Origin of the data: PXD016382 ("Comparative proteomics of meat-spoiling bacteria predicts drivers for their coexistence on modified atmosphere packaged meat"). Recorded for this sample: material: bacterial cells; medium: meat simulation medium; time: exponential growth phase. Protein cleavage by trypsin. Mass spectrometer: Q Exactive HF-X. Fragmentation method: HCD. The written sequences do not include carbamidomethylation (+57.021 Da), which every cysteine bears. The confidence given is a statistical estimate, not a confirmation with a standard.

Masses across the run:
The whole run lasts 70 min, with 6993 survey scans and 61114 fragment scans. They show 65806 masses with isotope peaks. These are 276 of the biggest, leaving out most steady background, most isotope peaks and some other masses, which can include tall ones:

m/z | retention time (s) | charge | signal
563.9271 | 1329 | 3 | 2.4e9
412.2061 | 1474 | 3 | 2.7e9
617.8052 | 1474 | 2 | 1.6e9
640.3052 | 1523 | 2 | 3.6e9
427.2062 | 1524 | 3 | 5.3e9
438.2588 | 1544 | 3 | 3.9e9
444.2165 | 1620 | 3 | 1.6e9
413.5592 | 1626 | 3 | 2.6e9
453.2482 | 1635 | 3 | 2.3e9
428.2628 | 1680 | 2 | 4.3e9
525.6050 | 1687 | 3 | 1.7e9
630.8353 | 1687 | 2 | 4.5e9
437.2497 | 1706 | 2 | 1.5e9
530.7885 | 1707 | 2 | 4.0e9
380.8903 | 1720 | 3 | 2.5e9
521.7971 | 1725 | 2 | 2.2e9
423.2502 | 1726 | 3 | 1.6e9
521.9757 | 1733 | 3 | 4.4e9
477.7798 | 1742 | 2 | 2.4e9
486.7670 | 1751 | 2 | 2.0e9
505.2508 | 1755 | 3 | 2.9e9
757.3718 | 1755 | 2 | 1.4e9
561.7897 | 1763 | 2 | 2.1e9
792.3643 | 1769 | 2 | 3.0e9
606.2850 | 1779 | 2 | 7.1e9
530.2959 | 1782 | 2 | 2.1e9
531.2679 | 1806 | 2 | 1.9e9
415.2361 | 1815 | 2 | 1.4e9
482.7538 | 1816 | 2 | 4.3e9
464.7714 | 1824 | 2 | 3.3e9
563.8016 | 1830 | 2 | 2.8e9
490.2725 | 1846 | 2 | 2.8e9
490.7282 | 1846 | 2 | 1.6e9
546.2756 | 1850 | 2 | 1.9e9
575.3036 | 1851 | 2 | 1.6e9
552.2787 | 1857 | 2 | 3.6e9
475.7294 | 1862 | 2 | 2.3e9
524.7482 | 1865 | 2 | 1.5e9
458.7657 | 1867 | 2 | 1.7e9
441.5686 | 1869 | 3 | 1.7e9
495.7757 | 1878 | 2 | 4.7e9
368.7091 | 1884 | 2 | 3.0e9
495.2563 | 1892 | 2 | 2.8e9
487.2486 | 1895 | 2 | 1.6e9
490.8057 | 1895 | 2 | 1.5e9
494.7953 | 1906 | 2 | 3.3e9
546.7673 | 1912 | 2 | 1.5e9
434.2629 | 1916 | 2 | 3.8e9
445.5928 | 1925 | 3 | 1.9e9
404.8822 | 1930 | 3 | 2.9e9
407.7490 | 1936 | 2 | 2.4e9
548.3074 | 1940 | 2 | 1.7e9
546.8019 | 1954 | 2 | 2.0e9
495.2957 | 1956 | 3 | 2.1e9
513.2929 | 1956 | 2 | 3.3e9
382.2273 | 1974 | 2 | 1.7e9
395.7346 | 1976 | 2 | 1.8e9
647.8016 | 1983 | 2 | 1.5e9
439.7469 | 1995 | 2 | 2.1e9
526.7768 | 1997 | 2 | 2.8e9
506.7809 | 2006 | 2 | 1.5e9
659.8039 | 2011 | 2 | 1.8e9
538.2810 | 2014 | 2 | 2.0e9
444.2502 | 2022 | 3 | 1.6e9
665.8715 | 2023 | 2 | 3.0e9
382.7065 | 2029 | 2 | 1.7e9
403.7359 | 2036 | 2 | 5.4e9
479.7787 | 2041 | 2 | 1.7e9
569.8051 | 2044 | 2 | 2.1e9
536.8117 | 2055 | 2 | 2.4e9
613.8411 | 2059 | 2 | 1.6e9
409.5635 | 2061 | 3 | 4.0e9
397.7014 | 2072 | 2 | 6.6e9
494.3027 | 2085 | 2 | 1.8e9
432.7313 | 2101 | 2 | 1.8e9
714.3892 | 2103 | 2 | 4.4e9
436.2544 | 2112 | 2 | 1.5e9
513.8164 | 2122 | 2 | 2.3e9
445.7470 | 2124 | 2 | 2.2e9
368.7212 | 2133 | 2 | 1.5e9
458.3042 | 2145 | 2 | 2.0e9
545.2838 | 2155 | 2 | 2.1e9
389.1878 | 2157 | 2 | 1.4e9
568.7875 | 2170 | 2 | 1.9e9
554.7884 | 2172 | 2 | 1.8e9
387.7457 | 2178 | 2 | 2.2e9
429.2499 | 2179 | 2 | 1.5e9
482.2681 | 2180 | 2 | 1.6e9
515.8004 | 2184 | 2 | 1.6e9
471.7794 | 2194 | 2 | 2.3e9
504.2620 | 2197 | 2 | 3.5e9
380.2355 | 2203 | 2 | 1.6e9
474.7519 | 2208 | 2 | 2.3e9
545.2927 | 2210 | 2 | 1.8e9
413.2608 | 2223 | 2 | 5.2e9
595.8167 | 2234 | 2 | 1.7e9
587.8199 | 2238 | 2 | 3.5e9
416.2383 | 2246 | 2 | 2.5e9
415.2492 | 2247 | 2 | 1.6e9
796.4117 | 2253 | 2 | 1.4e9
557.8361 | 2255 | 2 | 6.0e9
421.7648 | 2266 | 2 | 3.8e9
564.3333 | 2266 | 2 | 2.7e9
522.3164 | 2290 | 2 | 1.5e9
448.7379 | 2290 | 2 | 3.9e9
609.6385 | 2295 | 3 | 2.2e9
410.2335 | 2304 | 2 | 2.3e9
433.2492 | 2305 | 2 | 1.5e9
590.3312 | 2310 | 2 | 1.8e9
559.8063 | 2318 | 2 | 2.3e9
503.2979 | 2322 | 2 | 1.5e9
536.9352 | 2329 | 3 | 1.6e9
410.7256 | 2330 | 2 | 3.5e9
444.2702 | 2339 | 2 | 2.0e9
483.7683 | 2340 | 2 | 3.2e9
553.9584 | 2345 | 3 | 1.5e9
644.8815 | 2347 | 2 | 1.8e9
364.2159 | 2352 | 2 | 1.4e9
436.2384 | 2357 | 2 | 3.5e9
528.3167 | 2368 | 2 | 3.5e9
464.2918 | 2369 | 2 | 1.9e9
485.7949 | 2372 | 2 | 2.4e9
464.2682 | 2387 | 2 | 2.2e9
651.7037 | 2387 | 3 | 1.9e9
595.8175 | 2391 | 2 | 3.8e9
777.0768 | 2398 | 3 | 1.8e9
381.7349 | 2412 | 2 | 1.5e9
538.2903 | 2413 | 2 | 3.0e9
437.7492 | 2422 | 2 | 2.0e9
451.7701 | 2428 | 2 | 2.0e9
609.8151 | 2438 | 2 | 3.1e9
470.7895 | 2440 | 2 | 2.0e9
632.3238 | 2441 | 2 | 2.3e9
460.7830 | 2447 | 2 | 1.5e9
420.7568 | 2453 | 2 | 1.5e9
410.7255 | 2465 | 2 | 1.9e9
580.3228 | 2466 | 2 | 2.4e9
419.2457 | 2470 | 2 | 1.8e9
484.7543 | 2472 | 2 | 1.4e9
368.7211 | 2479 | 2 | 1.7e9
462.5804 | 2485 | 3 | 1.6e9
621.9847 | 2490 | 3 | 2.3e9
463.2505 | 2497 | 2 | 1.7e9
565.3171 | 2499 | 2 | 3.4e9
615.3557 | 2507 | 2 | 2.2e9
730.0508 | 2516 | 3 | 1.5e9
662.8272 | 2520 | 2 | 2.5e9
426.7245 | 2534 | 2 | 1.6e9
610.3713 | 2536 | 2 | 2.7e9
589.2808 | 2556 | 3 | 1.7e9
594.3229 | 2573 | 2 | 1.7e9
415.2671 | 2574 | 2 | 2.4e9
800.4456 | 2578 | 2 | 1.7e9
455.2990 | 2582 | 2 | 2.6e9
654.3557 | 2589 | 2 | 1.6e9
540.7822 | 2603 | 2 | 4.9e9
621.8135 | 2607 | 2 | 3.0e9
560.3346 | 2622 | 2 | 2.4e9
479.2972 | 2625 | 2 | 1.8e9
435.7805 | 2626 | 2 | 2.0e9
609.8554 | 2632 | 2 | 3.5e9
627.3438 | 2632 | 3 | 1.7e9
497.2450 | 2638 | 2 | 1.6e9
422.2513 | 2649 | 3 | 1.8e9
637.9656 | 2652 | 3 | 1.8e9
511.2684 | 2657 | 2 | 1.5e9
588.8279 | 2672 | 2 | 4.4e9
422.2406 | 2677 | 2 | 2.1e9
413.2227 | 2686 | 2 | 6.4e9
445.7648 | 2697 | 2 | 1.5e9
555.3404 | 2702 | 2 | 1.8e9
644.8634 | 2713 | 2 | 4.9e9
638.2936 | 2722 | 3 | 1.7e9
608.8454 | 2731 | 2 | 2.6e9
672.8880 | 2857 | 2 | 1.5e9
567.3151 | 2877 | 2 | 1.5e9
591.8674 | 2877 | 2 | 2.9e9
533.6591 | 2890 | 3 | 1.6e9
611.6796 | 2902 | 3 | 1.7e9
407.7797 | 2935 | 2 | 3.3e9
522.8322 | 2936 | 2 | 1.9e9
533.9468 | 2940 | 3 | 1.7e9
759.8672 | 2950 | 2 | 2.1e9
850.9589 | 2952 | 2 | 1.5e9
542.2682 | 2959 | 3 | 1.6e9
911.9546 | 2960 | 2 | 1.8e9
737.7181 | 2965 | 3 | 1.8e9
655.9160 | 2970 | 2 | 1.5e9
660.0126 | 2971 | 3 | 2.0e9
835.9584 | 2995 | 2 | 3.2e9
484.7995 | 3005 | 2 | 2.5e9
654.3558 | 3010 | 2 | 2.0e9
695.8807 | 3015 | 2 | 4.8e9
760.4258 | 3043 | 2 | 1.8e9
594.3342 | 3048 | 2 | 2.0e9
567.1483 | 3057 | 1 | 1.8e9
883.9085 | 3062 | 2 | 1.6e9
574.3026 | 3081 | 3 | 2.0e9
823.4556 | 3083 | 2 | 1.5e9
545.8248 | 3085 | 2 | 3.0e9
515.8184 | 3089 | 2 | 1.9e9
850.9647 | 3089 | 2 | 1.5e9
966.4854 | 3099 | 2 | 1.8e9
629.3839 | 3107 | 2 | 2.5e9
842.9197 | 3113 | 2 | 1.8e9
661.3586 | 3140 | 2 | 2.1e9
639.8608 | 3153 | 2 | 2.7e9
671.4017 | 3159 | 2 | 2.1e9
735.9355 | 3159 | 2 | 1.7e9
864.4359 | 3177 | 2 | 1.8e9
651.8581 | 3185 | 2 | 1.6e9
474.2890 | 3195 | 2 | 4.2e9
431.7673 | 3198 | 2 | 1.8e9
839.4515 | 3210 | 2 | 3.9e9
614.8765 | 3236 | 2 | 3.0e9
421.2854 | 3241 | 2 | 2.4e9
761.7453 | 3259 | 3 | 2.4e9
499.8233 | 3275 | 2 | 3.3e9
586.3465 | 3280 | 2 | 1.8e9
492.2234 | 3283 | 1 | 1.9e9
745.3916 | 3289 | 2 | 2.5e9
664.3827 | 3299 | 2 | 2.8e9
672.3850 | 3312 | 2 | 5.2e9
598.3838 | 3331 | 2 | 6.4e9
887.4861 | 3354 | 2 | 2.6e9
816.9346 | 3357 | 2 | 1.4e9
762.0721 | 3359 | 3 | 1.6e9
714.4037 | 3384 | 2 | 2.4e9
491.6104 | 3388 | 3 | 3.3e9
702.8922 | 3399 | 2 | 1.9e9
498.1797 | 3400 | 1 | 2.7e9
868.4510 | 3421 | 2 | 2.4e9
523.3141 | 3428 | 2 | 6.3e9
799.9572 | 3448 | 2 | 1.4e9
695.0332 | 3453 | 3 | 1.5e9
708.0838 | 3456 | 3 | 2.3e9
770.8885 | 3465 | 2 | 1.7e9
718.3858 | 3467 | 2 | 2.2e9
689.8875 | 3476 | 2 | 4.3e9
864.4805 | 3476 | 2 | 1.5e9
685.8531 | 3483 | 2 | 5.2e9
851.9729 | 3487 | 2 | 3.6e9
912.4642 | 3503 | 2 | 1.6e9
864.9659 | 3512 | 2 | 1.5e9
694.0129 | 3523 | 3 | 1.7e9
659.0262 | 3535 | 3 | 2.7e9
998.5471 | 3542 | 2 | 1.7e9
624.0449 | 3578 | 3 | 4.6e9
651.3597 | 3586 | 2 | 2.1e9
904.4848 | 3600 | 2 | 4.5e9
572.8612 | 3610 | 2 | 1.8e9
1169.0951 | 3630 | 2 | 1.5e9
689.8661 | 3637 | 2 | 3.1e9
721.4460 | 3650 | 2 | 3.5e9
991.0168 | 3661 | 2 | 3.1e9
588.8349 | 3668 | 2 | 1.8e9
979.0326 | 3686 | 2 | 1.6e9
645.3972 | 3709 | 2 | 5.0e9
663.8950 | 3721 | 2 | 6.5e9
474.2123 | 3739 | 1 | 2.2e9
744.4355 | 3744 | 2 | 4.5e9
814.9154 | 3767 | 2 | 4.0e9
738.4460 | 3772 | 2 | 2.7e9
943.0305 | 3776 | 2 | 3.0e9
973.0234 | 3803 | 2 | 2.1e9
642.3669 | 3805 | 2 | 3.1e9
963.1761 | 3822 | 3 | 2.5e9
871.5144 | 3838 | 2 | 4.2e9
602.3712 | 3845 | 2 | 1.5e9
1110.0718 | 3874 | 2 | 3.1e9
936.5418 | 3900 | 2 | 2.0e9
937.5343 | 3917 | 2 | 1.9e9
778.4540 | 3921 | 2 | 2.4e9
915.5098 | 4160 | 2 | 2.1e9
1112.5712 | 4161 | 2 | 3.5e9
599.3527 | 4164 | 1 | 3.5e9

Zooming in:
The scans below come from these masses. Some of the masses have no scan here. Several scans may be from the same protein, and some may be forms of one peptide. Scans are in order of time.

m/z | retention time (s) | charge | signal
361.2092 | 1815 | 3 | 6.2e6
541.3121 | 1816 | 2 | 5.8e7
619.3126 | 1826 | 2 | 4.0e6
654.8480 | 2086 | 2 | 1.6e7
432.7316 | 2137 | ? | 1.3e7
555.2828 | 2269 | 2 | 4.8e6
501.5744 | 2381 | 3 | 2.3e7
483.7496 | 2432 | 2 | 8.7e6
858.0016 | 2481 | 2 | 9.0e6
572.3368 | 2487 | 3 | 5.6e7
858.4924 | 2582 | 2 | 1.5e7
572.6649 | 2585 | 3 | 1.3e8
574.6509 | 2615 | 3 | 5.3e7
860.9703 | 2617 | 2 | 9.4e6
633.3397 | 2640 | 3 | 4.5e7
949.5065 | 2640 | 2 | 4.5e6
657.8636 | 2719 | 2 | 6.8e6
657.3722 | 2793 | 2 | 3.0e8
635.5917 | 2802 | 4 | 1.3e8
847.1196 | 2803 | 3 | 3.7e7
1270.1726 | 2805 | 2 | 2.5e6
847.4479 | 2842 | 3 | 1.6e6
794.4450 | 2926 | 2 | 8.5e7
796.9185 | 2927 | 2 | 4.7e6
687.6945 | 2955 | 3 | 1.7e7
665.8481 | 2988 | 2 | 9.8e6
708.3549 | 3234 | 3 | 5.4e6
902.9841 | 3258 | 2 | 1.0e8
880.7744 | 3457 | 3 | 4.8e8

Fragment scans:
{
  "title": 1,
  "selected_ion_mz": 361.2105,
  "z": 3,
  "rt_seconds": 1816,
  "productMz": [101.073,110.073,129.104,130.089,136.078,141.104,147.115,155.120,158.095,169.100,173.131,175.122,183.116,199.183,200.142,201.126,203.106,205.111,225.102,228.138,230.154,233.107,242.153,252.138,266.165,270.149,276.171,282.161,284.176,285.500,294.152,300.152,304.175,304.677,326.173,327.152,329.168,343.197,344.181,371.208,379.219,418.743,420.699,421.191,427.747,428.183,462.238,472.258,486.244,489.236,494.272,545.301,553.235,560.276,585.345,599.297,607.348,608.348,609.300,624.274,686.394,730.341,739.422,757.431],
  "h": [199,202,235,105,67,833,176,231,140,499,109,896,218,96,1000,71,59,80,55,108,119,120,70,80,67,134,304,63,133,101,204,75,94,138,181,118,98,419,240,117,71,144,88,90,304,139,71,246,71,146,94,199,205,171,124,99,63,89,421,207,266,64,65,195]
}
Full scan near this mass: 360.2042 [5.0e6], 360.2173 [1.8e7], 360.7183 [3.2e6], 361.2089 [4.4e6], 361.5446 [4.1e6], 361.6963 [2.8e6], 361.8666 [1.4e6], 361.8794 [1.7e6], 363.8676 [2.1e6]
Possible peptides:
- NIPATITSHK: very likely, 90%
Peak identities: imm(H) (110.073), y1-H2O (129.104), y1-NH3 (130.089), y1 (147.115), a2 (200.142), b2 (228.138), internal PAT-H2O (252.138), y2-H2O (266.165), internal PAT (270.149), y2 (284.176), y8^3+ (285.500), y3 (371.208), y7^2+ (379.219), y8-H2O^2+ (418.743), y8^2+ (427.747), y4 (472.258), y5 (585.345), y6 (686.394), y7-H2O (739.422), y7 (757.431)

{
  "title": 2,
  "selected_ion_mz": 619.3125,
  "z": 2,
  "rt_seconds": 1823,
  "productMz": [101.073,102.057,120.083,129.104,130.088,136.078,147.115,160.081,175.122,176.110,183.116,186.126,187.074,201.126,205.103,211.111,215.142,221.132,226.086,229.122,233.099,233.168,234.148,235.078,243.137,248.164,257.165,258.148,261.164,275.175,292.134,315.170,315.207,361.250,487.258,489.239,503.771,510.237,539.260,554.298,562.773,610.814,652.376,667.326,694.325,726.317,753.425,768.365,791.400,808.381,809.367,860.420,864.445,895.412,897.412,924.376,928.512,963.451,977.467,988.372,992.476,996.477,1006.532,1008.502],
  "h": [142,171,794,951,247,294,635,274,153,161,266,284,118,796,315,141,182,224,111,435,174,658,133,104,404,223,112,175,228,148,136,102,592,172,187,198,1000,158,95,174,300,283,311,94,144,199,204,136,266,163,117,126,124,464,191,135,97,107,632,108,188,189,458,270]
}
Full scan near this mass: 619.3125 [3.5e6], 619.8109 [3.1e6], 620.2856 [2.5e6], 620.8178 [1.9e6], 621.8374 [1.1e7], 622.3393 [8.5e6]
Possible peptides:
- LFGESEGKDQK: near certain, 99%
Peak identities: imm(Q) (101.073), imm(E) (102.057), imm(F) (120.083), y1-H2O (129.104), y1-NH3 (130.088), y1 (147.115), a2 (233.168), y2-H2O (257.165), y2-NH3 (258.148), b2 (261.164), y2 (275.175), internal EGK (315.170), y9^2+ (489.239), y10^2+ (562.773), y7 (791.400), b9 (963.451), y9 (977.467)

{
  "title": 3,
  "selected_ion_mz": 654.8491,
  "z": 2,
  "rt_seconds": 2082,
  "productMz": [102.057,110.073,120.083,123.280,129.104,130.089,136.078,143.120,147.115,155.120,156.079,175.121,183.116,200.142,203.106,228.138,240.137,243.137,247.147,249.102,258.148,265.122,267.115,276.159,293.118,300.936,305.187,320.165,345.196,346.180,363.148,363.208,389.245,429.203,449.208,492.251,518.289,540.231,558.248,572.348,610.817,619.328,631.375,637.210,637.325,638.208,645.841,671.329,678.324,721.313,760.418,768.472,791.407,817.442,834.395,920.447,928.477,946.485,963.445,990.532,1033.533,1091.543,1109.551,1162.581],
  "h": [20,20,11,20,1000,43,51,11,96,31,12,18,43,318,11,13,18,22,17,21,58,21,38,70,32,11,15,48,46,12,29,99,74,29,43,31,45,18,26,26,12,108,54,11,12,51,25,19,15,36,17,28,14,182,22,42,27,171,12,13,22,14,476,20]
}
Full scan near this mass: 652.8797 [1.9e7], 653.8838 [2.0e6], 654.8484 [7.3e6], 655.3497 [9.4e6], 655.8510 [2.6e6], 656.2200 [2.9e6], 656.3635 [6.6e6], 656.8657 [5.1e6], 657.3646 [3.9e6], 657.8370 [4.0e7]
Possible peptides:
- AKYEGELEIEK: near certain, 99%
Peak identities: imm(E) (102.057), y1-H2O (129.104), y1-NH3 (130.089), imm(Y) (136.078), y1 (147.115), b2-NH3 (183.116), b2 (200.142), internal EL (243.137), y2-H2O (258.148), internal YE-CO (265.122), y2 (276.159), internal YE (293.118), b3-H2O (345.196), b3-NH3 (346.180), b3 (363.208), y3 (389.245), internal EGEL (429.203), b4 (492.251), y4 (518.289), y10-NH3^2+ (610.817), y10^2+ (619.328), y5 (631.375), parent-H2O^2+ (645.841), b6 (678.324), y6 (760.418), b7 (791.407), y7 (817.442), b8 (920.447), y8-H2O (928.477), y8 (946.485), b9 (1033.533), y9-H2O (1091.543), y9 (1109.551), b10 (1162.581)

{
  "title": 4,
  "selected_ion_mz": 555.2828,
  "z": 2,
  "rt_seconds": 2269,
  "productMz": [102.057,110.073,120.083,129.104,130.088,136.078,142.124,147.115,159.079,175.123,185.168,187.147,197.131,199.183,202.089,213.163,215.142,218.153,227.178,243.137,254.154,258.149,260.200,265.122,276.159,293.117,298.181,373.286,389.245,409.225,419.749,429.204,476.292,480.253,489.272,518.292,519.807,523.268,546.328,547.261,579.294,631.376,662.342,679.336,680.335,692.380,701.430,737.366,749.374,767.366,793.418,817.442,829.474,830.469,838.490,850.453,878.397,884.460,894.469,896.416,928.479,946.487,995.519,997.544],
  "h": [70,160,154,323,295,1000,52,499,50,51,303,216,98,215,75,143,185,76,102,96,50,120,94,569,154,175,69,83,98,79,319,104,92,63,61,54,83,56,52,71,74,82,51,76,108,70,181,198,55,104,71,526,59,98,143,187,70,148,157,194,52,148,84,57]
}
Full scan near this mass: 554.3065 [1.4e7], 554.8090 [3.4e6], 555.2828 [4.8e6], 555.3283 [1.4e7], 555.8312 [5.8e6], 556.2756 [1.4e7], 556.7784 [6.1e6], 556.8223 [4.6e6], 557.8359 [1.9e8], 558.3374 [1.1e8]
Compared with scan 3, the neutral mass is about 199.13 Da lighter. The peaks in common include scan 3's y1, y2, y3, y4, y5, y7 and y8. Shifted by that mass: scan 3's b4 to 293.117 (b2 here).
Possible peptides:
- YEGELEIEK: very likely, 90%
Peak identities: imm(E) (102.057), y1-H2O (129.104), y1-NH3 (130.088), imm(Y) (136.078), y1 (147.115), internal EL-CO (215.142), internal EL (243.137), y2-H2O (258.149), a2 (265.122), y2 (276.159), b2 (293.117), y3 (389.245), y7^2+ (409.225), internal EGEL (429.204), y4 (518.292), y5 (631.376), y7 (817.442), y8-H2O (928.479), y8 (946.487)
Looks chimeric with: ASLHNVDLIK/2 at m/z 555.33, with b2 (159.079), y2 (260.200), y3 (373.286), b5 (523.268), y6 (701.430), b7 (737.366), y7 (838.490), b8 (850.453)

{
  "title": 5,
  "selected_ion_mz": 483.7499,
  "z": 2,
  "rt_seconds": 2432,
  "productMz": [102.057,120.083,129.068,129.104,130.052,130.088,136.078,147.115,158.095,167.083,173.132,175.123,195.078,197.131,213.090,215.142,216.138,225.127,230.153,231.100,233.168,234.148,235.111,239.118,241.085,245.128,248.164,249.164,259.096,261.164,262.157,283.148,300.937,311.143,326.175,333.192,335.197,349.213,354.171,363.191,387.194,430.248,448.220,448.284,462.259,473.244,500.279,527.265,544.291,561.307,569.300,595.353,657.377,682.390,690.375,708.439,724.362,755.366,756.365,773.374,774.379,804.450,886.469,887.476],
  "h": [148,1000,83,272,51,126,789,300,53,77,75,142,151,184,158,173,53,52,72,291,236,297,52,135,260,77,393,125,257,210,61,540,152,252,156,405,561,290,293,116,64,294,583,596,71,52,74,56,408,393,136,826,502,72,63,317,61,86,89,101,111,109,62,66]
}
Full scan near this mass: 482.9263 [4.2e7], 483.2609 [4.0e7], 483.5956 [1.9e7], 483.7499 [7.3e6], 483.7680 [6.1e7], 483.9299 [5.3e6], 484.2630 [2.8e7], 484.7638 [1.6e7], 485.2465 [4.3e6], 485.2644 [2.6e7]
Possible peptides:
- EIDFVN(+0.98)TK: very likely, 90%
Peak identities: a1 (102.057), imm(F) (120.083), y1-H2O (129.104), y1-NH3 (130.088), y1 (147.115), a2 (215.142), b2-H2O (225.127), y2-H2O (230.153), y2 (248.164), y6-NH3^2+ (354.171), y3 (363.191), y4 (462.259), y6 (724.362)

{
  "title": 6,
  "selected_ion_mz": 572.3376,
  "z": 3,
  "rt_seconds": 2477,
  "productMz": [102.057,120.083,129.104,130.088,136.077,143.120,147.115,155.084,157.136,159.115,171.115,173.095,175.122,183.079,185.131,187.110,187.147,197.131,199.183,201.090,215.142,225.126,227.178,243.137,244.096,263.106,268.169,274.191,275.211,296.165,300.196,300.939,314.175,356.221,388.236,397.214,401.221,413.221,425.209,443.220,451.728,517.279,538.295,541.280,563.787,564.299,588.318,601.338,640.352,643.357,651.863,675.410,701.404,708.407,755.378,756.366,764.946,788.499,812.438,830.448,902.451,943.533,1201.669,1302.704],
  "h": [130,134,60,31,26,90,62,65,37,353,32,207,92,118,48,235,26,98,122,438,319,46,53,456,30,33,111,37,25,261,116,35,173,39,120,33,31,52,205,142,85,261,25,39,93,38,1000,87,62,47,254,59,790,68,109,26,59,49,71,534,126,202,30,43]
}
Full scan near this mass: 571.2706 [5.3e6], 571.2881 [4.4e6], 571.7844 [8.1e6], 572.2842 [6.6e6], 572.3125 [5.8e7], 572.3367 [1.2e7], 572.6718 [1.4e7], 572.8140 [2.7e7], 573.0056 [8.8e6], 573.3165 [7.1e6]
Possible peptides:
- SVLITGGNGQLGTELKK: near certain, 99%
Peak identities: imm(E) (102.057), y1-H2O (129.104), y1-NH3 (130.088), y1 (147.115), a2 (159.115), b2 (187.110), y2 (275.211), b3 (300.196), y12^2+ (601.338), y13^2+ (651.863), y6 (675.410), y14^2+ (708.407), y15^2+ (764.946), y7 (788.499), y12 (1201.669)
Looks chimeric with: EALEIAENVR/2 at m/z 572.31, with y1 (175.122), b2 (201.090), y2 (274.191), b3 (314.175), y3 (388.236), b4 (443.220), y4 (517.279), y5 (588.318), y6 (701.404), y7 (830.448), y8 (943.533)

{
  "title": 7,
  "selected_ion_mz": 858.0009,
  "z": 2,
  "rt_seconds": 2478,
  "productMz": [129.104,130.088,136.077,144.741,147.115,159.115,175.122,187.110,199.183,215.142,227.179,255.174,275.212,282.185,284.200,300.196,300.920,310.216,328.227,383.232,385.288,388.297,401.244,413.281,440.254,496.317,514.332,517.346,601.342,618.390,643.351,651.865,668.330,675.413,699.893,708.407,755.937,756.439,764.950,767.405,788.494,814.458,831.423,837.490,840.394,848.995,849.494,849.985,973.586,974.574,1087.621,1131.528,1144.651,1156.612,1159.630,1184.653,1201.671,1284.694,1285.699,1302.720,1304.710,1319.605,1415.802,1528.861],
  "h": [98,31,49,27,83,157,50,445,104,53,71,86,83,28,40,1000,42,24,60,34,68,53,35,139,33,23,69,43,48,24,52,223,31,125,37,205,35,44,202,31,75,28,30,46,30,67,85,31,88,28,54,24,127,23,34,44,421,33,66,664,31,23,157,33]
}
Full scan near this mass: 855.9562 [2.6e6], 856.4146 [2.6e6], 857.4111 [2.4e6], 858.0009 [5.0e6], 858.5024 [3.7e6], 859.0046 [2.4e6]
Same neutral mass as scan 6, at another charge and at about the same time. Shared peaks include that scan's y2, y6, y7, y12, y12^2+, y13^2+, y14^2+ and y15^2+.
Possible peptides:
- SVLITGGNGQLGTELKK: near certain, 99%
Peak identities: y1-H2O (129.104), y1-NH3 (130.088), y1 (147.115), a2 (159.115), b2 (187.110), internal LI-CO (199.183), internal IT (215.142), internal LI (227.179), y2 (275.212), b3-H2O (282.185), b3 (300.196), internal LIT-H2O (310.216), internal LIT (328.227), a4 (385.288), y3 (388.297), b4 (413.281), b5-H2O (496.317), b5 (514.332), y4 (517.346), y12^2+ (601.342), y5 (618.390), y13-NH3^2+ (643.351), y13^2+ (651.865), y6 (675.413), y14-NH3^2+ (699.893), y14^2+ (708.407), y15-H2O^2+ (755.937), y15-NH3^2+ (756.439), y15^2+ (764.950), y7 (788.494), parent-H2O^2+ (848.995), parent-NH3^2+ (849.494), y9 (973.586), y10 (1087.621), y11 (1144.651), y12-NH3 (1184.653), y12 (1201.671), y13-NH3 (1285.699), y13 (1302.720), y14 (1415.802)

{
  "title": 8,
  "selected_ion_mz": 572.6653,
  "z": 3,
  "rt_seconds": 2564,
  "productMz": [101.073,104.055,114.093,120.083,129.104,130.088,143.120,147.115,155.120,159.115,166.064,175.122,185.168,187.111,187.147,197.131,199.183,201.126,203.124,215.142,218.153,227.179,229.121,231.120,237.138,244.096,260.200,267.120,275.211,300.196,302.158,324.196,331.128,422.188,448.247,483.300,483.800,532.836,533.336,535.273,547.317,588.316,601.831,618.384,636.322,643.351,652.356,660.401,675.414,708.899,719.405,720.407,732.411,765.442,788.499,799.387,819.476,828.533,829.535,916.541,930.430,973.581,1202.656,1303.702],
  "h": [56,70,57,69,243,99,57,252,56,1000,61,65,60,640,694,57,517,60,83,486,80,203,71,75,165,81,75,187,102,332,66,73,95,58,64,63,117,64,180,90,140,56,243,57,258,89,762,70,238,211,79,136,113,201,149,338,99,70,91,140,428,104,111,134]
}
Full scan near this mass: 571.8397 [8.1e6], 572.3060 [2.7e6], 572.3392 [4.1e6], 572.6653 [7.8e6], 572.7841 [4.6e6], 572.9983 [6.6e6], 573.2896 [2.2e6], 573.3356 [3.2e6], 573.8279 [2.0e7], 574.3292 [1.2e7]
Relative to scan 6, the neutral mass is about 0.98 Da heavier. Recurring here: that scan's b2, b3, y1, y2, y6 and y7. Moved by the same mass, divided by the ion's charge: scan 6's y12 to 1202.656, y12^2+ to 601.831, y13^2+ to 652.356, y14^2+ to 708.899, y15^2+ to 765.442.
Possible peptides:
- SVLITGGN(+0.98)GQLGTELKK: very likely, 95%
Peak identities: imm(Q) (101.073), y1-H2O (129.104), y1-NH3 (130.088), y1 (147.115), a2 (159.115), b2 (187.111), internal IT-CO (187.147), internal IT-H2O (197.131), internal LI-CO (199.183), internal IT (215.142), internal LI (227.179), y2 (275.211), b3 (300.196), internal TGGN(+0.98) (331.128), y12^2+ (601.831), y13-H2O^2+ (643.351), y13^2+ (652.356), y6 (675.414), y14^2+ (708.899), y15^2+ (765.442), y7 (788.499), y9 (973.581), y12 (1202.656), y13 (1303.702)

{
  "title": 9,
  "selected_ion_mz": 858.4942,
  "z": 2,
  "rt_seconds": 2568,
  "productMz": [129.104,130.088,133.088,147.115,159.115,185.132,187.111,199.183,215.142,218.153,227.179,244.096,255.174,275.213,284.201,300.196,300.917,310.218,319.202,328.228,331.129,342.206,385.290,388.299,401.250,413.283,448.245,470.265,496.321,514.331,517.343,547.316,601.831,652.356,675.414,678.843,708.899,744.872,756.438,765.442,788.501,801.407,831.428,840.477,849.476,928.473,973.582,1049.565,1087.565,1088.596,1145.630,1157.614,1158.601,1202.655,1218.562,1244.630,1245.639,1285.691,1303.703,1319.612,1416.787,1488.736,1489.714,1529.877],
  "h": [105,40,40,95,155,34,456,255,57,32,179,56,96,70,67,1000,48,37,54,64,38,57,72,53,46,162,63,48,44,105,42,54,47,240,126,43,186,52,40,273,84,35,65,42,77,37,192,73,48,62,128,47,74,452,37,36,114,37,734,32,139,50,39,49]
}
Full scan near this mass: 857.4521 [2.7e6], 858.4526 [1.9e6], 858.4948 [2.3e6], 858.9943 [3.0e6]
Same neutral mass as scan 8, at another charge and at about the same time. Shared peaks include that scan's y7, y9, y12, y12^2+, y13, y13^2+, y14^2+ and y15^2+.
Possible peptides:
- SVLITGGN(+0.98)GQLGTELKK: near certain, 99%
Peak identities: y1-H2O (129.104), y1-NH3 (130.088), y1 (147.115), a2 (159.115), b2 (187.111), internal LI-CO (199.183), internal IT (215.142), internal LI (227.179), y2 (275.213), b3 (300.196), internal LIT-H2O (310.218), internal LIT (328.228), internal TGGN(+0.98) (331.129), a4 (385.290), y3 (388.299), b4 (413.283), b5-H2O (496.321), b5 (514.331), y4 (517.343), y12^2+ (601.831), y13^2+ (652.356), y6 (675.414), y14^2+ (708.899), y15-H2O^2+ (756.438), y15^2+ (765.442), y7 (788.501), y9 (973.582), y11 (1145.630), y12 (1202.655), y13-H2O (1285.691), y13 (1303.703), y14 (1416.787), y15 (1529.877)

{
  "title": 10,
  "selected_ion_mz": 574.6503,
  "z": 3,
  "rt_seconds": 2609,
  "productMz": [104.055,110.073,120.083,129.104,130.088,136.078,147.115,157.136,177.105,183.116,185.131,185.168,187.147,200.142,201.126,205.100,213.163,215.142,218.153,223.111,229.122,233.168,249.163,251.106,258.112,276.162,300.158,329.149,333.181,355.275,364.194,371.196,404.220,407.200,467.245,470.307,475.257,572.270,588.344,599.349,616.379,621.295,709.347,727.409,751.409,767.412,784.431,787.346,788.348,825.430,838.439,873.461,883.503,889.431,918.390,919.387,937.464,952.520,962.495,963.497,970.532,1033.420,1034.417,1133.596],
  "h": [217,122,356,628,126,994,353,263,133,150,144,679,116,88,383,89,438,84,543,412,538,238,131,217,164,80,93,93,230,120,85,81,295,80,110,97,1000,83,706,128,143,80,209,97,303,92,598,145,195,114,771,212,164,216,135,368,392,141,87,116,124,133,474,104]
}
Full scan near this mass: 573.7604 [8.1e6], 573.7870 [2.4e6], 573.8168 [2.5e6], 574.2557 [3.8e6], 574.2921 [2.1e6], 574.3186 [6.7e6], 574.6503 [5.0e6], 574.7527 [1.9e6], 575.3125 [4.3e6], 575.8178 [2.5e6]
Possible peptides:
- KLLDEQGVSYIAADAK selected as M+1: near certain, 99%
Peak identities: y1-H2O (129.104), y1-NH3 (130.088), imm(Y) (136.078), y1 (147.115), internal IA-CO (157.136), internal IA (185.131), y2-H2O (200.142), y2-NH3 (201.126), y2 (218.153), internal SY-CO (223.111), internal LD (229.122), internal SY (251.106), internal EQ (258.112), internal AADA (329.149), y3 (333.181), b3 (355.275), internal SYI (364.194), internal IAAD (371.196), y4 (404.220), internal GVSY (407.200), b4 (470.307), y5 (475.257), y6 (588.344), b5 (599.349), b6 (727.409), y7 (751.409), b7 (784.431), y8 (838.439), b8 (883.503), b9-H2O (952.520), b9 (970.532), b10 (1133.596)

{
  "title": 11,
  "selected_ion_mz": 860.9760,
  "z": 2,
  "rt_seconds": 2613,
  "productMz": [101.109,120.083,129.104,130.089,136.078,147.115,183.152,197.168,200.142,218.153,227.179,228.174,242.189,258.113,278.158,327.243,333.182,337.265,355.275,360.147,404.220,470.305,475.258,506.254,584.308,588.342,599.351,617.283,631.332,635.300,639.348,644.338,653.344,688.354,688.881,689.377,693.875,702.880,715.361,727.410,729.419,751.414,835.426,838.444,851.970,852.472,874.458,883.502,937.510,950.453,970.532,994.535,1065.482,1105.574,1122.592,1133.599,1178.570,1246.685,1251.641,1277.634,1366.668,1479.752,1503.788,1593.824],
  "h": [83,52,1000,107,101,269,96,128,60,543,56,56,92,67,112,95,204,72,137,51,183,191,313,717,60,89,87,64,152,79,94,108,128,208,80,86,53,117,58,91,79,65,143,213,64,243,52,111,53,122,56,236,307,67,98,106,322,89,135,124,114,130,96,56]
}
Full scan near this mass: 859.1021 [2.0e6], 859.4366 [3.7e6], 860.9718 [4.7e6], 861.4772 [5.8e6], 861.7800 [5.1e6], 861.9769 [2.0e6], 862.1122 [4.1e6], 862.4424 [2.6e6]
Possible peptides:
- KLLDEQGVSYIAADAK: near certain, 99%
Peak identities: a1 (101.109), y1-H2O (129.104), y1-NH3 (130.089), imm(Y) (136.078), y1 (147.115), y2-H2O (200.142), y2 (218.153), internal LL (227.179), b2 (242.189), internal EQ (258.113), y3 (333.182), b3-H2O (337.265), b3 (355.275), y4 (404.220), b4 (470.305), y5 (475.258), y6 (588.342), b5 (599.351), b6 (727.410), y7 (751.414), y8 (838.444), parent-H2O^2+ (851.970), b8 (883.502), y9 (937.510), b9 (970.532), y10 (994.535), y11-NH3 (1105.574), y11 (1122.592), b10 (1133.599), b11 (1246.685), y12 (1251.641), y13 (1366.668), y14 (1479.752), b14 (1503.788)

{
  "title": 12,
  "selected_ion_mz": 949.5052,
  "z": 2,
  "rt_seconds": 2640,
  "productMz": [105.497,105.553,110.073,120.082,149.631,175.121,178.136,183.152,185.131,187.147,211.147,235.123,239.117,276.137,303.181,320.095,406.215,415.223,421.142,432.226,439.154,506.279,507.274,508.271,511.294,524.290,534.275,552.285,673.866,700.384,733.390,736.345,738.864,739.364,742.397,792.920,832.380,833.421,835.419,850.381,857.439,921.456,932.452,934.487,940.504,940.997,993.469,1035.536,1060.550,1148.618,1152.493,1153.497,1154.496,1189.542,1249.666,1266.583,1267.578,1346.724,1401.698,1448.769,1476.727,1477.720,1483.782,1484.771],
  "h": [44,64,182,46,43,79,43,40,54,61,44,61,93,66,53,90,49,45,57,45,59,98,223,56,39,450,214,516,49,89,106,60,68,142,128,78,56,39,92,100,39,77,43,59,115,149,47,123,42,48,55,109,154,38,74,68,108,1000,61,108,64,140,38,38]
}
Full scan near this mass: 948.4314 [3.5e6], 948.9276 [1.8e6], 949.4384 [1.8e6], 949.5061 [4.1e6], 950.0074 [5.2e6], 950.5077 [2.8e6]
Possible peptides:
- LAETHPTLTVVNDQFGR: near certain, 99%
Peak identities: imm(H) (110.073), imm(F) (120.082), y1 (175.121), b2 (185.131), internal HP (235.123), internal TH (239.117), internal QF (276.137), b4 (415.223), y4 (507.274), a5 (524.290), b5-H2O (534.275), b5 (552.285), y12^2+ (673.866), y13-H2O^2+ (733.390), y6 (736.345), y13^2+ (742.397), y14^2+ (792.920), y7 (835.419), y15^2+ (857.439), y8 (934.487), parent-H2O^2+ (940.504), parent-NH3^2+ (940.997), y9 (1035.536), y10 (1148.618), y11 (1249.666), y12 (1346.724), y13 (1483.782)

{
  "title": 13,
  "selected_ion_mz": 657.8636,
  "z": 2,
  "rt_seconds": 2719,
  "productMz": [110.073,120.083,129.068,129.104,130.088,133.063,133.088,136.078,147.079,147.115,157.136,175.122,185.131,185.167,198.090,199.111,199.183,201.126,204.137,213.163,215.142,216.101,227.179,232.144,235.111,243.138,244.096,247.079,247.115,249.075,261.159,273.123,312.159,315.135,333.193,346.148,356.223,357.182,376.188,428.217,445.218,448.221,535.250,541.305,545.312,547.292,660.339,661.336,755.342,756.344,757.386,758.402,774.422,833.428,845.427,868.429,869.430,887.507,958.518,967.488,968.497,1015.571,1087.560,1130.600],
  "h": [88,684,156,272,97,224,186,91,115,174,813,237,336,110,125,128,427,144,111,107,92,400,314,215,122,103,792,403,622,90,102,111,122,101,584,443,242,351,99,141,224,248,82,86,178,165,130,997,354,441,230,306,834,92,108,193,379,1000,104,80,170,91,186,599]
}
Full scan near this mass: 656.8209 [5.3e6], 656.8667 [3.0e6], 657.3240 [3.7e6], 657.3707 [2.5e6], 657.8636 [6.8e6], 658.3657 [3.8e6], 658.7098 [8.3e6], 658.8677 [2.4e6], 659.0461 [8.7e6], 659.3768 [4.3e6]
Possible peptides:
- ALN(+0.98)QLINVDGTR: near certain, 98%
Peak identities: a2 (157.136), y1 (175.122), b2 (185.131), y3 (333.193), internal LN(+0.98)Q (357.182), b4 (428.217), y4 (448.221), b5 (541.305), y5 (547.292), y6 (661.336), y7 (774.422), y8 (887.507), y9 (1015.571), y10 (1130.600)

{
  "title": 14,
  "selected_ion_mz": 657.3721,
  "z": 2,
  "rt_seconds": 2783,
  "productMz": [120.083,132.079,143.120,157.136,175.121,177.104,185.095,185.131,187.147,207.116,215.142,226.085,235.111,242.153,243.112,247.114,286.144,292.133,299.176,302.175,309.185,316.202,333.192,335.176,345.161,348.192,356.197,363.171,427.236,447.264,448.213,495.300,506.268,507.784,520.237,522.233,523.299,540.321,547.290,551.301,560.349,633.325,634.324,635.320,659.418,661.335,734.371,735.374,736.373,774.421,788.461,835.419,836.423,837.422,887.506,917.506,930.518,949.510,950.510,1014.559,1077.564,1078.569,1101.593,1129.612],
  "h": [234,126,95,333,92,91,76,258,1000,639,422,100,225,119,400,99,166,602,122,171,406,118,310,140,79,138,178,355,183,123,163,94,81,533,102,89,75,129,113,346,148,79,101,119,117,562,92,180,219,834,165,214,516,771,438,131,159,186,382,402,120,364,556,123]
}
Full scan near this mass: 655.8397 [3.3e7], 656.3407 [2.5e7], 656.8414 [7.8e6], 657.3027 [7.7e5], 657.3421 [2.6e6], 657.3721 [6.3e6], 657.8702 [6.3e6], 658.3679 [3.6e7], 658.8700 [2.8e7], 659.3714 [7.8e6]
Relative to scan 13, the neutral mass is about 0.98 Da lighter. Recurring here: scan 13's b2, y1, y3, y5, y6, y7 and y8. Moved by the same mass: scan 13's b4 to 427.236, b5 to 540.321, y10 to 1129.612.
Possible peptides:
- ALNQLINVDGTR: near certain, 99%
Peak identities: a2 (157.136), y1 (175.121), b2 (185.131), b3 (299.176), y3 (333.192), internal LNQ (356.197), b4 (427.236), b5-NH3 (523.299), b5 (540.321), y5 (547.290), y6 (661.335), y7 (774.421), y8 (887.506), y10 (1129.612)
Looks chimeric with: TISPEEVIVSGGK/2 at m/z 658.37, with b2 (215.142), b3 (302.175), y4 (348.192), y5 (447.264), y6 (560.349), y7 (659.418), y8 (788.461), y9 (917.506), y10 (1014.559), y11 (1101.593)

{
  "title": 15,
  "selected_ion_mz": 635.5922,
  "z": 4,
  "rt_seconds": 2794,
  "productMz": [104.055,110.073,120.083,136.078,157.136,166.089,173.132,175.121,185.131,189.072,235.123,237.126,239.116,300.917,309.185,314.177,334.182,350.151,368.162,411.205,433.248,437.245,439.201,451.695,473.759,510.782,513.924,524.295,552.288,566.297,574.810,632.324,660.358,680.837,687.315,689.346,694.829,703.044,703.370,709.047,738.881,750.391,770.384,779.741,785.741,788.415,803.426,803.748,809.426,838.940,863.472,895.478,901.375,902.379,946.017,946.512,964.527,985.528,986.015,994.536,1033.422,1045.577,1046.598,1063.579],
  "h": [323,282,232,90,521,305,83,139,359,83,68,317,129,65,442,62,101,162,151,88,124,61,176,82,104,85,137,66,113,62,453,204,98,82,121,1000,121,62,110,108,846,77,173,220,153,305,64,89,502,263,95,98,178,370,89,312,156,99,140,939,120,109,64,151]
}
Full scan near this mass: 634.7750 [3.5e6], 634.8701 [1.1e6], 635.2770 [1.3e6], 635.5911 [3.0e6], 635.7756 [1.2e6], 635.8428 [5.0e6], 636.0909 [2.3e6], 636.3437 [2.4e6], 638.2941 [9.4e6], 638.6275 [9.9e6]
Compared with scan 12, this peptide measures about 641.34 Da heavier. Recurring here: scan 12's b2, b5 and y1. Moved by the same mass, divided by the ion's charge: scan 12's y12^2+ to 994.536 (y17^2+ here).
Possible peptides:
- LAETHPTLTVVNDQFGRPTWTR: near certain, 99%
Peak identities: imm(H) (110.073), imm(F) (120.083), a2 (157.136), y1 (175.121), b2 (185.131), internal HP (235.123), internal TH (239.116), b3 (314.177), internal ETH-H2O (350.151), internal ETH (368.162), y7^2+ (437.245), internal AETH (439.201), b9-H2O^2+ (473.759), y8^2+ (510.782), b5 (552.288), y9-NH3^2+ (566.297), y9^2+ (574.810), y10^2+ (632.324), y5 (660.358), y11-NH3^2+ (680.837), y11^2+ (689.346), y18^3+ (709.047), y12^2+ (738.881), b7 (750.391), y20^3+ (785.741), y13^2+ (788.415), y21^3+ (809.426), y14^2+ (838.940), b8 (863.472), y15^2+ (895.478), y16^2+ (946.017), b9-H2O (946.512), b9 (964.527), y17-H2O^2+ (985.528), y17-NH3^2+ (986.015), y17^2+ (994.536), b10-H2O (1045.577), b10 (1063.579)

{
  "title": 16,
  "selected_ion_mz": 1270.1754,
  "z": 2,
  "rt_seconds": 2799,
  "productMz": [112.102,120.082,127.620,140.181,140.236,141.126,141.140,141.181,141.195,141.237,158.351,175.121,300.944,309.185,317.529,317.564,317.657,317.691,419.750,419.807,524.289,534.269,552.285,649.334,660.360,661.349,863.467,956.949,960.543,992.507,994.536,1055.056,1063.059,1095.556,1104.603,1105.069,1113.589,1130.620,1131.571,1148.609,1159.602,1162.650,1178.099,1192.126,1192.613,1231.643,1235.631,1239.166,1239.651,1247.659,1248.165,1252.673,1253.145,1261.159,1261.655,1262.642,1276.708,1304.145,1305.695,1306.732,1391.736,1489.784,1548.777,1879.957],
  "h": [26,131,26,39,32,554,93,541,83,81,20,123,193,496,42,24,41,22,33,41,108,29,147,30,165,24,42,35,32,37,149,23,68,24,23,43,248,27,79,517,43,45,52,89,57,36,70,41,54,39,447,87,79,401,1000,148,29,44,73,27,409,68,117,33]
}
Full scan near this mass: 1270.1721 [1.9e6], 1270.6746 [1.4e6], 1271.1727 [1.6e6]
Same neutral mass as scan 15, in a different charge state and at about the same time. The peaks in common include that scan's b5, b8, y1, y5 and y17^2+.
Possible peptides:
- LAETHPTLTVVNDQFGRPTWTR: near certain, 99%
Peak identities: imm(F) (120.082), y1 (175.121), a5 (524.289), b5-H2O (534.269), b5 (552.285), b6 (649.334), y5 (660.360), b8 (863.467), y17^2+ (994.536), y18^2+ (1063.059), y19-H2O^2+ (1104.603), y19-NH3^2+ (1105.069), y19^2+ (1113.589), y9-H2O (1130.620), y9-NH3 (1131.571), y9 (1148.609), b11 (1162.650), y20^2+ (1178.099), parent-H2O^2+ (1261.159), parent-NH3^2+ (1261.655), b12 (1276.708), b13 (1391.736), b17 (1879.957)

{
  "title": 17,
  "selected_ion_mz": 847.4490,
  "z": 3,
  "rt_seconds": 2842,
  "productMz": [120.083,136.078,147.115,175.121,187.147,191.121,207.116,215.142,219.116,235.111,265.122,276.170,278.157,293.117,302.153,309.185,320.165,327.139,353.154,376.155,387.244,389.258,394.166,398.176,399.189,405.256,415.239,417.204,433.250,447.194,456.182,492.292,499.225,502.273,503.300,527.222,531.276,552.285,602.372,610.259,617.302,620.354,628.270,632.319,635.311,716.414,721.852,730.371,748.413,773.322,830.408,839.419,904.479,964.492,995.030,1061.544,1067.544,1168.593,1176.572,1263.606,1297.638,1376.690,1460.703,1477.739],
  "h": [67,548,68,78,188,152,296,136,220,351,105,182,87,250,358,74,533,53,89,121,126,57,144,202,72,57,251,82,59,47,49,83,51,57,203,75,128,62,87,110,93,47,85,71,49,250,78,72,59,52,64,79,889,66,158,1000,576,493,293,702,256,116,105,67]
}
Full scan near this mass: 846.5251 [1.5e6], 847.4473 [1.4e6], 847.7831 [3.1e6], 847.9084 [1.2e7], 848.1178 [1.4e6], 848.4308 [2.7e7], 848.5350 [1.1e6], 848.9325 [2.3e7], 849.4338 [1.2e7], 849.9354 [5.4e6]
Against scan 15, this peptide measures about 0.99 Da heavier. The peaks in common include scan 15's b5, y1 and y10^2+. Moved by the same mass, divided by the ion's charge: scan 15's y14^2+ to 839.419, y17^2+ to 995.030.
Possible peptides:
- LAETHPTLTVVN(+0.98)DQFGRPTWTR: likely, 70%
- another sequence or form: long shot, 30%
Peak identities: imm(F) (120.083), y1 (175.121), y2 (276.170), y8-NH3^2+ (502.273), b5 (552.285), y10^2+ (632.319), y12-H2O^2+ (730.371), y14-H2O^2+ (830.408), y14^2+ (839.419), b9 (964.492), y17^2+ (995.030), y10 (1263.606), y12-NH3 (1460.703), y12 (1477.739)

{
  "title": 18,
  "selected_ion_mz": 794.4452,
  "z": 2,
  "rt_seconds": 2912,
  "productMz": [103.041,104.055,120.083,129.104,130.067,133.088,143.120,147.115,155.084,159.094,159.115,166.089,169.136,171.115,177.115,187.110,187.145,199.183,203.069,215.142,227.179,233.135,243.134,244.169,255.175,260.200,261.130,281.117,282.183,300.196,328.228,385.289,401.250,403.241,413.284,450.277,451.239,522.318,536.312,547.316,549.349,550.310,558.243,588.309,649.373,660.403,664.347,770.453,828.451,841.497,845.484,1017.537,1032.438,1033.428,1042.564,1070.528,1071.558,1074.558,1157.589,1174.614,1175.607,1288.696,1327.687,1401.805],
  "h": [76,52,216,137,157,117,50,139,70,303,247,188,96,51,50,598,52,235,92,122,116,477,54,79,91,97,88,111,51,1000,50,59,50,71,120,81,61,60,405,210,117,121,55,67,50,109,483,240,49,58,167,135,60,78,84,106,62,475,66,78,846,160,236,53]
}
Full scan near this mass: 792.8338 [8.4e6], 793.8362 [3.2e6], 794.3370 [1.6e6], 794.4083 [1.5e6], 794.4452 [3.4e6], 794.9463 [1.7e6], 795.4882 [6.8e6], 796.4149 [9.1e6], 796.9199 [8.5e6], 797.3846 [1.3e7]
Compared with scan 9, this peptide measures about 128.10 Da lighter. Recurring here: scan 9's b2, b3, b4 and y1. Moved by the same mass: that scan's y3 to 260.200 (y2 here), y6 to 547.316 (y5 here), y7 to 660.403 (y6 here), y9 to 845.484 (y8 here), y11 to 1017.537 (y10 here).
Possible peptides:
- SVLITGGN(+0.98)GQLGTELK: very likely, 95%
Peak identities: y1-H2O (129.104), internal LG-CO (143.120), y1 (147.115), a2 (159.115), internal LG (171.115), b2 (187.110), internal LI-CO (199.183), internal IT (215.142), internal LI (227.179), y2 (260.200), b3-H2O (282.183), b3 (300.196), internal LIT (328.228), a4 (385.289), b4 (413.284), y5 (547.316), y12^2+ (588.309), y6 (660.403), y7-H2O (770.453), y8-NH3 (828.451), y8 (845.484), y10 (1017.537), y11 (1074.558), y12-H2O (1157.589), y12 (1175.607), y13 (1288.696)

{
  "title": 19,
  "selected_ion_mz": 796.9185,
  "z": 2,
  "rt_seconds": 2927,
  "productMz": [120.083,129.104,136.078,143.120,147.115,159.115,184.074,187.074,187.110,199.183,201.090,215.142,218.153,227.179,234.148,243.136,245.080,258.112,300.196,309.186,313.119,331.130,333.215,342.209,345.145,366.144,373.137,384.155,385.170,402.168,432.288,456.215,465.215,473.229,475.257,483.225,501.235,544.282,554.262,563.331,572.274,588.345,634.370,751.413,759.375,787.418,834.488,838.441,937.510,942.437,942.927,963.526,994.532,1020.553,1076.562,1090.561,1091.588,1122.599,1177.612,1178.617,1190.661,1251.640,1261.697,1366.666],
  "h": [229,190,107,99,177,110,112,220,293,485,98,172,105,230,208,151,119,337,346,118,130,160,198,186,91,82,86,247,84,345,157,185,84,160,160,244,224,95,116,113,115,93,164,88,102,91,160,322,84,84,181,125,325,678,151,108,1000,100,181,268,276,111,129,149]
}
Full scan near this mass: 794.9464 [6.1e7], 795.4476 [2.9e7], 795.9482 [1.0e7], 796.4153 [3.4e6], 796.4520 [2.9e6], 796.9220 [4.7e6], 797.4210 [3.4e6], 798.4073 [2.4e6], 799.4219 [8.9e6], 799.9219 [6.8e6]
Relative to scan 11, the neutral mass is about 128.12 Da lighter. Recurring here: scan 11's y6, y7, y8, y9, y10, y11, y12 and y13.
Possible peptides:
- LLDEQGVSYIAADAK: very likely, 90%
Peak identities: y1-H2O (129.104), imm(Y) (136.078), y1 (147.115), a2 (199.183), y2 (218.153), b2 (227.179), internal AAD (258.112), b3 (342.209), y5 (475.257), y6 (588.345), y7 (751.413), y8 (838.441), y9 (937.510), y10 (994.532), y11 (1122.599), y12 (1251.640), y13 (1366.666)
Looks chimeric with: GSGEAVAGETVAMVVSK/2 at m/z 796.42, with y2 (234.148), b4 (331.130), y3 (333.215), b5 (402.168), y4 (432.288), b6 (501.235), y5 (563.331), b7 (572.274), y6 (634.370), y8 (834.488), y9 (963.526), y10 (1020.553), y11 (1091.588), y12 (1190.661), y13 (1261.697)

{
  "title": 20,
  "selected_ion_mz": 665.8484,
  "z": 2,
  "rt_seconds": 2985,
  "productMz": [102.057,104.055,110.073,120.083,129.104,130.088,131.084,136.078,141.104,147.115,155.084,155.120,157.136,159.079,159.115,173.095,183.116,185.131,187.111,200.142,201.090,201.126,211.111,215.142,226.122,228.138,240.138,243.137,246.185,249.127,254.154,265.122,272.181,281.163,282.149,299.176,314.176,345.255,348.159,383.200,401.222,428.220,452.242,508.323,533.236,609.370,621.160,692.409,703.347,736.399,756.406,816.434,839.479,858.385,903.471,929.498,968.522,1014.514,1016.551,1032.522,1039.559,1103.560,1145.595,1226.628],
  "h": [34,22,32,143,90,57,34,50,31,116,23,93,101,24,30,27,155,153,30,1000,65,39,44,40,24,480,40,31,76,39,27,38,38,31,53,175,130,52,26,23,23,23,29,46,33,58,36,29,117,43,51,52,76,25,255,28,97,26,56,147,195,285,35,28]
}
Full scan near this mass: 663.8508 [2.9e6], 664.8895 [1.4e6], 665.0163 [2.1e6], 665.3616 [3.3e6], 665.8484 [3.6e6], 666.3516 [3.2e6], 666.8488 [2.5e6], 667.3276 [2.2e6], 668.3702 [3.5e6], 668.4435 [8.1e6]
Possible peptides:
- NLAEFM(+15.99)TYVVK: near certain, 99%
Peak identities: imm(E) (102.057), imm(M) (104.055), imm(F) (120.083), y1-H2O (129.104), y1-NH3 (130.088), imm(Y) (136.078), y1 (147.115), internal AE-CO (173.095), a2 (200.142), internal AE (201.090), b2-NH3 (211.111), b2 (228.138), y2 (246.185), internal TY (265.122), b3-H2O (281.163), b3-NH3 (282.149), b3 (299.176), y3 (345.255), internal AEF (348.159), b4 (428.220), y7^2+ (452.242), y4 (508.323), y5 (609.370), y6-CH4SO (692.409), y6 (756.406), y7-CH4SO (839.479), y7 (903.471), y8-CH4SO (968.522), y8-H2O (1014.514), y8 (1032.522), y9-CH4SO (1039.559), y9 (1103.560)
Looks chimeric with: LAELSLGLRQDD/2 at m/z 665.36, with b2 (185.131), b3 (314.176), y4 (533.236), y6 (703.347), y7 (816.434), y9 (1016.551), y10 (1145.595)

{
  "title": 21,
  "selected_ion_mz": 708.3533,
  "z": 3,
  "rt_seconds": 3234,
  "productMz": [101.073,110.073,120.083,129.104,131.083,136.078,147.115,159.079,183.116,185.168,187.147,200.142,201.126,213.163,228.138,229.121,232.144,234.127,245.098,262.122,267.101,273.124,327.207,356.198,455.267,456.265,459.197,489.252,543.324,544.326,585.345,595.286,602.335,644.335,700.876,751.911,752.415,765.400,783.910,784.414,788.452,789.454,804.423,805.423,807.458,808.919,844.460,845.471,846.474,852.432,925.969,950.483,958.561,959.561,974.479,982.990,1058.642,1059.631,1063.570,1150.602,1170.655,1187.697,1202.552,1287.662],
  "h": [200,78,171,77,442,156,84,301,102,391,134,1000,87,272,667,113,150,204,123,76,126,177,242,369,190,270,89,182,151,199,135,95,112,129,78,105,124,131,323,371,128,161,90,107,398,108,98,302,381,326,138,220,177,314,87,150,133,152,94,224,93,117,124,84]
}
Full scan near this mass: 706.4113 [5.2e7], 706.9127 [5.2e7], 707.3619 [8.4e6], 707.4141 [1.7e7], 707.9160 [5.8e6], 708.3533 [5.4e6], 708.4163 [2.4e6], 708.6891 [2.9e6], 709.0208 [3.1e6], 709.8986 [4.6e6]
Possible peptides:
- SANFSTDLHSLGQYIQEGR: near certain, 99%
Peak identities: imm(Q) (101.073), imm(H) (110.073), imm(F) (120.083), a2 (131.083), imm(Y) (136.078), b2 (159.079), y2 (232.144), b3 (273.124), y4 (489.252), y5 (602.335), y11^2+ (644.335), y12^2+ (700.876), y6 (765.400), y14^2+ (808.919), y15^2+ (852.432), y16^2+ (925.969), y8 (950.483), y17-NH3^2+ (974.479), y17^2+ (982.990), y9 (1063.570), y10 (1150.602), y11 (1287.662)

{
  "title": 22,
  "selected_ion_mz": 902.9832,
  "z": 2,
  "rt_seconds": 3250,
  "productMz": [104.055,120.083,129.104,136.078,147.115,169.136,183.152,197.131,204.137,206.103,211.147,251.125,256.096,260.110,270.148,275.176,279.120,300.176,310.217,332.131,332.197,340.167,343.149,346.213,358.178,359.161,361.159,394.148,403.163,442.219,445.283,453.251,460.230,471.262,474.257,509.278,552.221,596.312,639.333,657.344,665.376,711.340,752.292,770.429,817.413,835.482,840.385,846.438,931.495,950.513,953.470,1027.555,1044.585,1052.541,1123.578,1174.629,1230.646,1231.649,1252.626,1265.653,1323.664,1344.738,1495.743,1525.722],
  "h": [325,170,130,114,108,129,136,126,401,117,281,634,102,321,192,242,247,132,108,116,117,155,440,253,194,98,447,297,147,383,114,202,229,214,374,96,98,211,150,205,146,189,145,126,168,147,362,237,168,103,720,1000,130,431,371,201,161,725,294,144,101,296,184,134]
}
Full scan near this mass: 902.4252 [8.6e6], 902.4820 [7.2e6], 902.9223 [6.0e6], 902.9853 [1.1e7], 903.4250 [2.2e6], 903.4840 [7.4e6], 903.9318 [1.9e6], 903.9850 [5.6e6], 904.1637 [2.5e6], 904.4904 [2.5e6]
Possible peptides:
- IPVTESDLDGLGYLQGK: very likely, 90%
- VCTVIGFPLGANTPETK selected as M+1: long shot, 5%
More than one peptide fits the precursor and some of the fragments.
Peak identities for the leading candidate: y1-H2O (129.104), imm(Y) (136.078), y1 (147.115), a2 (183.152), y2 (204.137), b2 (211.147), b3 (310.217), y3 (332.197), y4 (445.283), y6 (665.376), y8 (835.482), y16^2+ (846.438), y9 (950.513), y12 (1265.653), y14 (1495.743)
Looks chimeric with: MFDSAEAVIEDSYAAGK/2 at m/z 902.42, with y3 (275.176), b2 (279.120), y4 (346.213), b3 (394.148), y5 (509.278), b5 (552.221), y6 (596.312), y7 (711.340), y8 (840.385), y9 (953.470), y10 (1052.541), y11 (1123.578), y12 (1252.626), y13 (1323.664), y15 (1525.722)

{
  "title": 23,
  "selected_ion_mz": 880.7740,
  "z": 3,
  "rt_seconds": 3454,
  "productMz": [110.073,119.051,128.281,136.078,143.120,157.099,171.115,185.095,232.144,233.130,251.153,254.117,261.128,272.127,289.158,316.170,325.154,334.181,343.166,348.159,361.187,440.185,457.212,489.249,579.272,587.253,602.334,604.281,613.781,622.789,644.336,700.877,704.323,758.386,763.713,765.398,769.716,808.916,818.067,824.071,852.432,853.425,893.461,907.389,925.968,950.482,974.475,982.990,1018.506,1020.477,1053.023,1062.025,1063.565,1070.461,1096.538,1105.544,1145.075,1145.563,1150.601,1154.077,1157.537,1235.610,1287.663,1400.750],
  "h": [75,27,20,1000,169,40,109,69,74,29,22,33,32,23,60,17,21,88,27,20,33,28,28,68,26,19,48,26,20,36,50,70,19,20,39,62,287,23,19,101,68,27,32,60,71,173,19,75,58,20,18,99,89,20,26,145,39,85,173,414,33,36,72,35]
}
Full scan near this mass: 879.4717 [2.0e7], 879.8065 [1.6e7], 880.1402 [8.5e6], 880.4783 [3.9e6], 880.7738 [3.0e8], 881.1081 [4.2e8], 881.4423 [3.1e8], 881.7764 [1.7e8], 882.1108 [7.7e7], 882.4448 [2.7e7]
Compared with scan 21, this peptide measures about 517.26 Da heavier. The peaks in common include that scan's y10, y11, y11^2+, y12^2+, y14^2+, y15^2+, y16^2+ and y17^2+.
Possible peptides:
- GIYPSSANFSTDLHSLGQYIQEGR: near certain, 99%
Peak identities: imm(H) (110.073), imm(Y) (136.078), a2 (143.120), internal PS-CO (157.099), b2 (171.115), internal PS (185.095), y2 (232.144), internal YP-CO (233.130), internal LH (251.153), internal PSS-H2O (254.117), internal YP (261.128), internal PSS (272.127), b3-H2O (316.170), b3 (334.181), internal PSSA (343.166), internal YPS (348.159), y3 (361.187), internal PSSAN (457.212), y4 (489.249), y5 (602.334), internal PSSANF (604.281), y11^2+ (644.336), y12^2+ (700.877), y13^2+ (758.386), y6 (765.398), y21^3+ (769.716), y14^2+ (808.916), y22^3+ (824.071), y15^2+ (852.432), y7 (893.461), y16^2+ (925.968), y8 (950.482), y17-NH3^2+ (974.475), y17^2+ (982.990), y18^2+ (1018.506), y19-H2O^2+ (1053.023), y19^2+ (1062.025), y9 (1063.565), y20-H2O^2+ (1096.538), y20^2+ (1105.544), y21-NH3^2+ (1145.563), y10 (1150.601), y21^2+ (1154.077), y22^2+ (1235.610), y11 (1287.663), y12 (1400.750)

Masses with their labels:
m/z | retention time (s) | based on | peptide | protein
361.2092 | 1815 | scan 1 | NIPATITSHK | -
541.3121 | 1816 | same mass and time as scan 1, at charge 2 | NIPATITSHK | -
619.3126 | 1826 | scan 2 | LFGESEGKDQK | pgi
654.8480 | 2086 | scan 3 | AKYEGELEIEK | rfbD
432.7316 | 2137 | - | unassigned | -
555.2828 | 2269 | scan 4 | YEGELEIEK | rfbD
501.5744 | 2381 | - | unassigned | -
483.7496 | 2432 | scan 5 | EIDFVN(+0.98)TK | pgi
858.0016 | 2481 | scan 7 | SVLITGGNGQLGTELKK | rfbD
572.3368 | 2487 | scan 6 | SVLITGGNGQLGTELKK | rfbD
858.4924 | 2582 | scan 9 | SVLITGGN(+0.98)GQLGTELKK | rfbD
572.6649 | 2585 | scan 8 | SVLITGGN(+0.98)GQLGTELKK | rfbD
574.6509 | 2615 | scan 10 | KLLDEQGVSYIAADAK selected as M+1 | rfbD
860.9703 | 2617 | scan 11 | KLLDEQGVSYIAADAK | rfbD
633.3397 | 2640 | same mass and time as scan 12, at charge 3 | LAETHPTLTVVNDQFGR | rfbD
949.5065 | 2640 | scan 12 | LAETHPTLTVVNDQFGR | rfbD
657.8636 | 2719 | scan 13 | ALN(+0.98)QLINVDGTR | rfbD
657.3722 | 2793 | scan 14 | ALNQLINVDGTR | rfbD
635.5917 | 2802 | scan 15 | LAETHPTLTVVNDQFGRPTWTR | rfbD
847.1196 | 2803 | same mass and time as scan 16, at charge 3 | LAETHPTLTVVNDQFGRPTWTR | rfbD
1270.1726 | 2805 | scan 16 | LAETHPTLTVVNDQFGRPTWTR | rfbD
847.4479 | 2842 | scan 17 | LAETHPTLTVVN(+0.98)DQFGRPTWTR (uncertain) | rfbD, if the peptide is right
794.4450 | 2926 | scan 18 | SVLITGGN(+0.98)GQLGTELK | rfbD
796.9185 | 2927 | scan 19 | LLDEQGVSYIAADAK | rfbD
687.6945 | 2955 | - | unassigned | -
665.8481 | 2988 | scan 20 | NLAEFM(+15.99)TYVVK | rfbD
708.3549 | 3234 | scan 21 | SANFSTDLHSLGQYIQEGR | pgi
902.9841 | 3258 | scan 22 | IPVTESDLDGLGYLQGK | pgi
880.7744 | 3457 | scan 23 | GIYPSSANFSTDLHSLGQYIQEGR | pgi

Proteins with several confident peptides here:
- Scans 2, 5, 21, 22 and 23: 5 peptides of Glucose-6-phosphate isomerase (pgi, A0A2R8A240). These scans cover residues 287-321 and 340-364 of its 448 residues.
- Scans 3, 4, 6, 7, 8, 9, 10, 11, 12, 13, 14, 15, 16, 18, 19 and 20: 10 peptides of dTDP-4-dehydrorhamnose reductase (rfbD, A0A2R7ZYF1). These scans cover residues 2-33, 73-84, 129-139 and 167-199 of its 280 residues. Scan 17 may belong here too.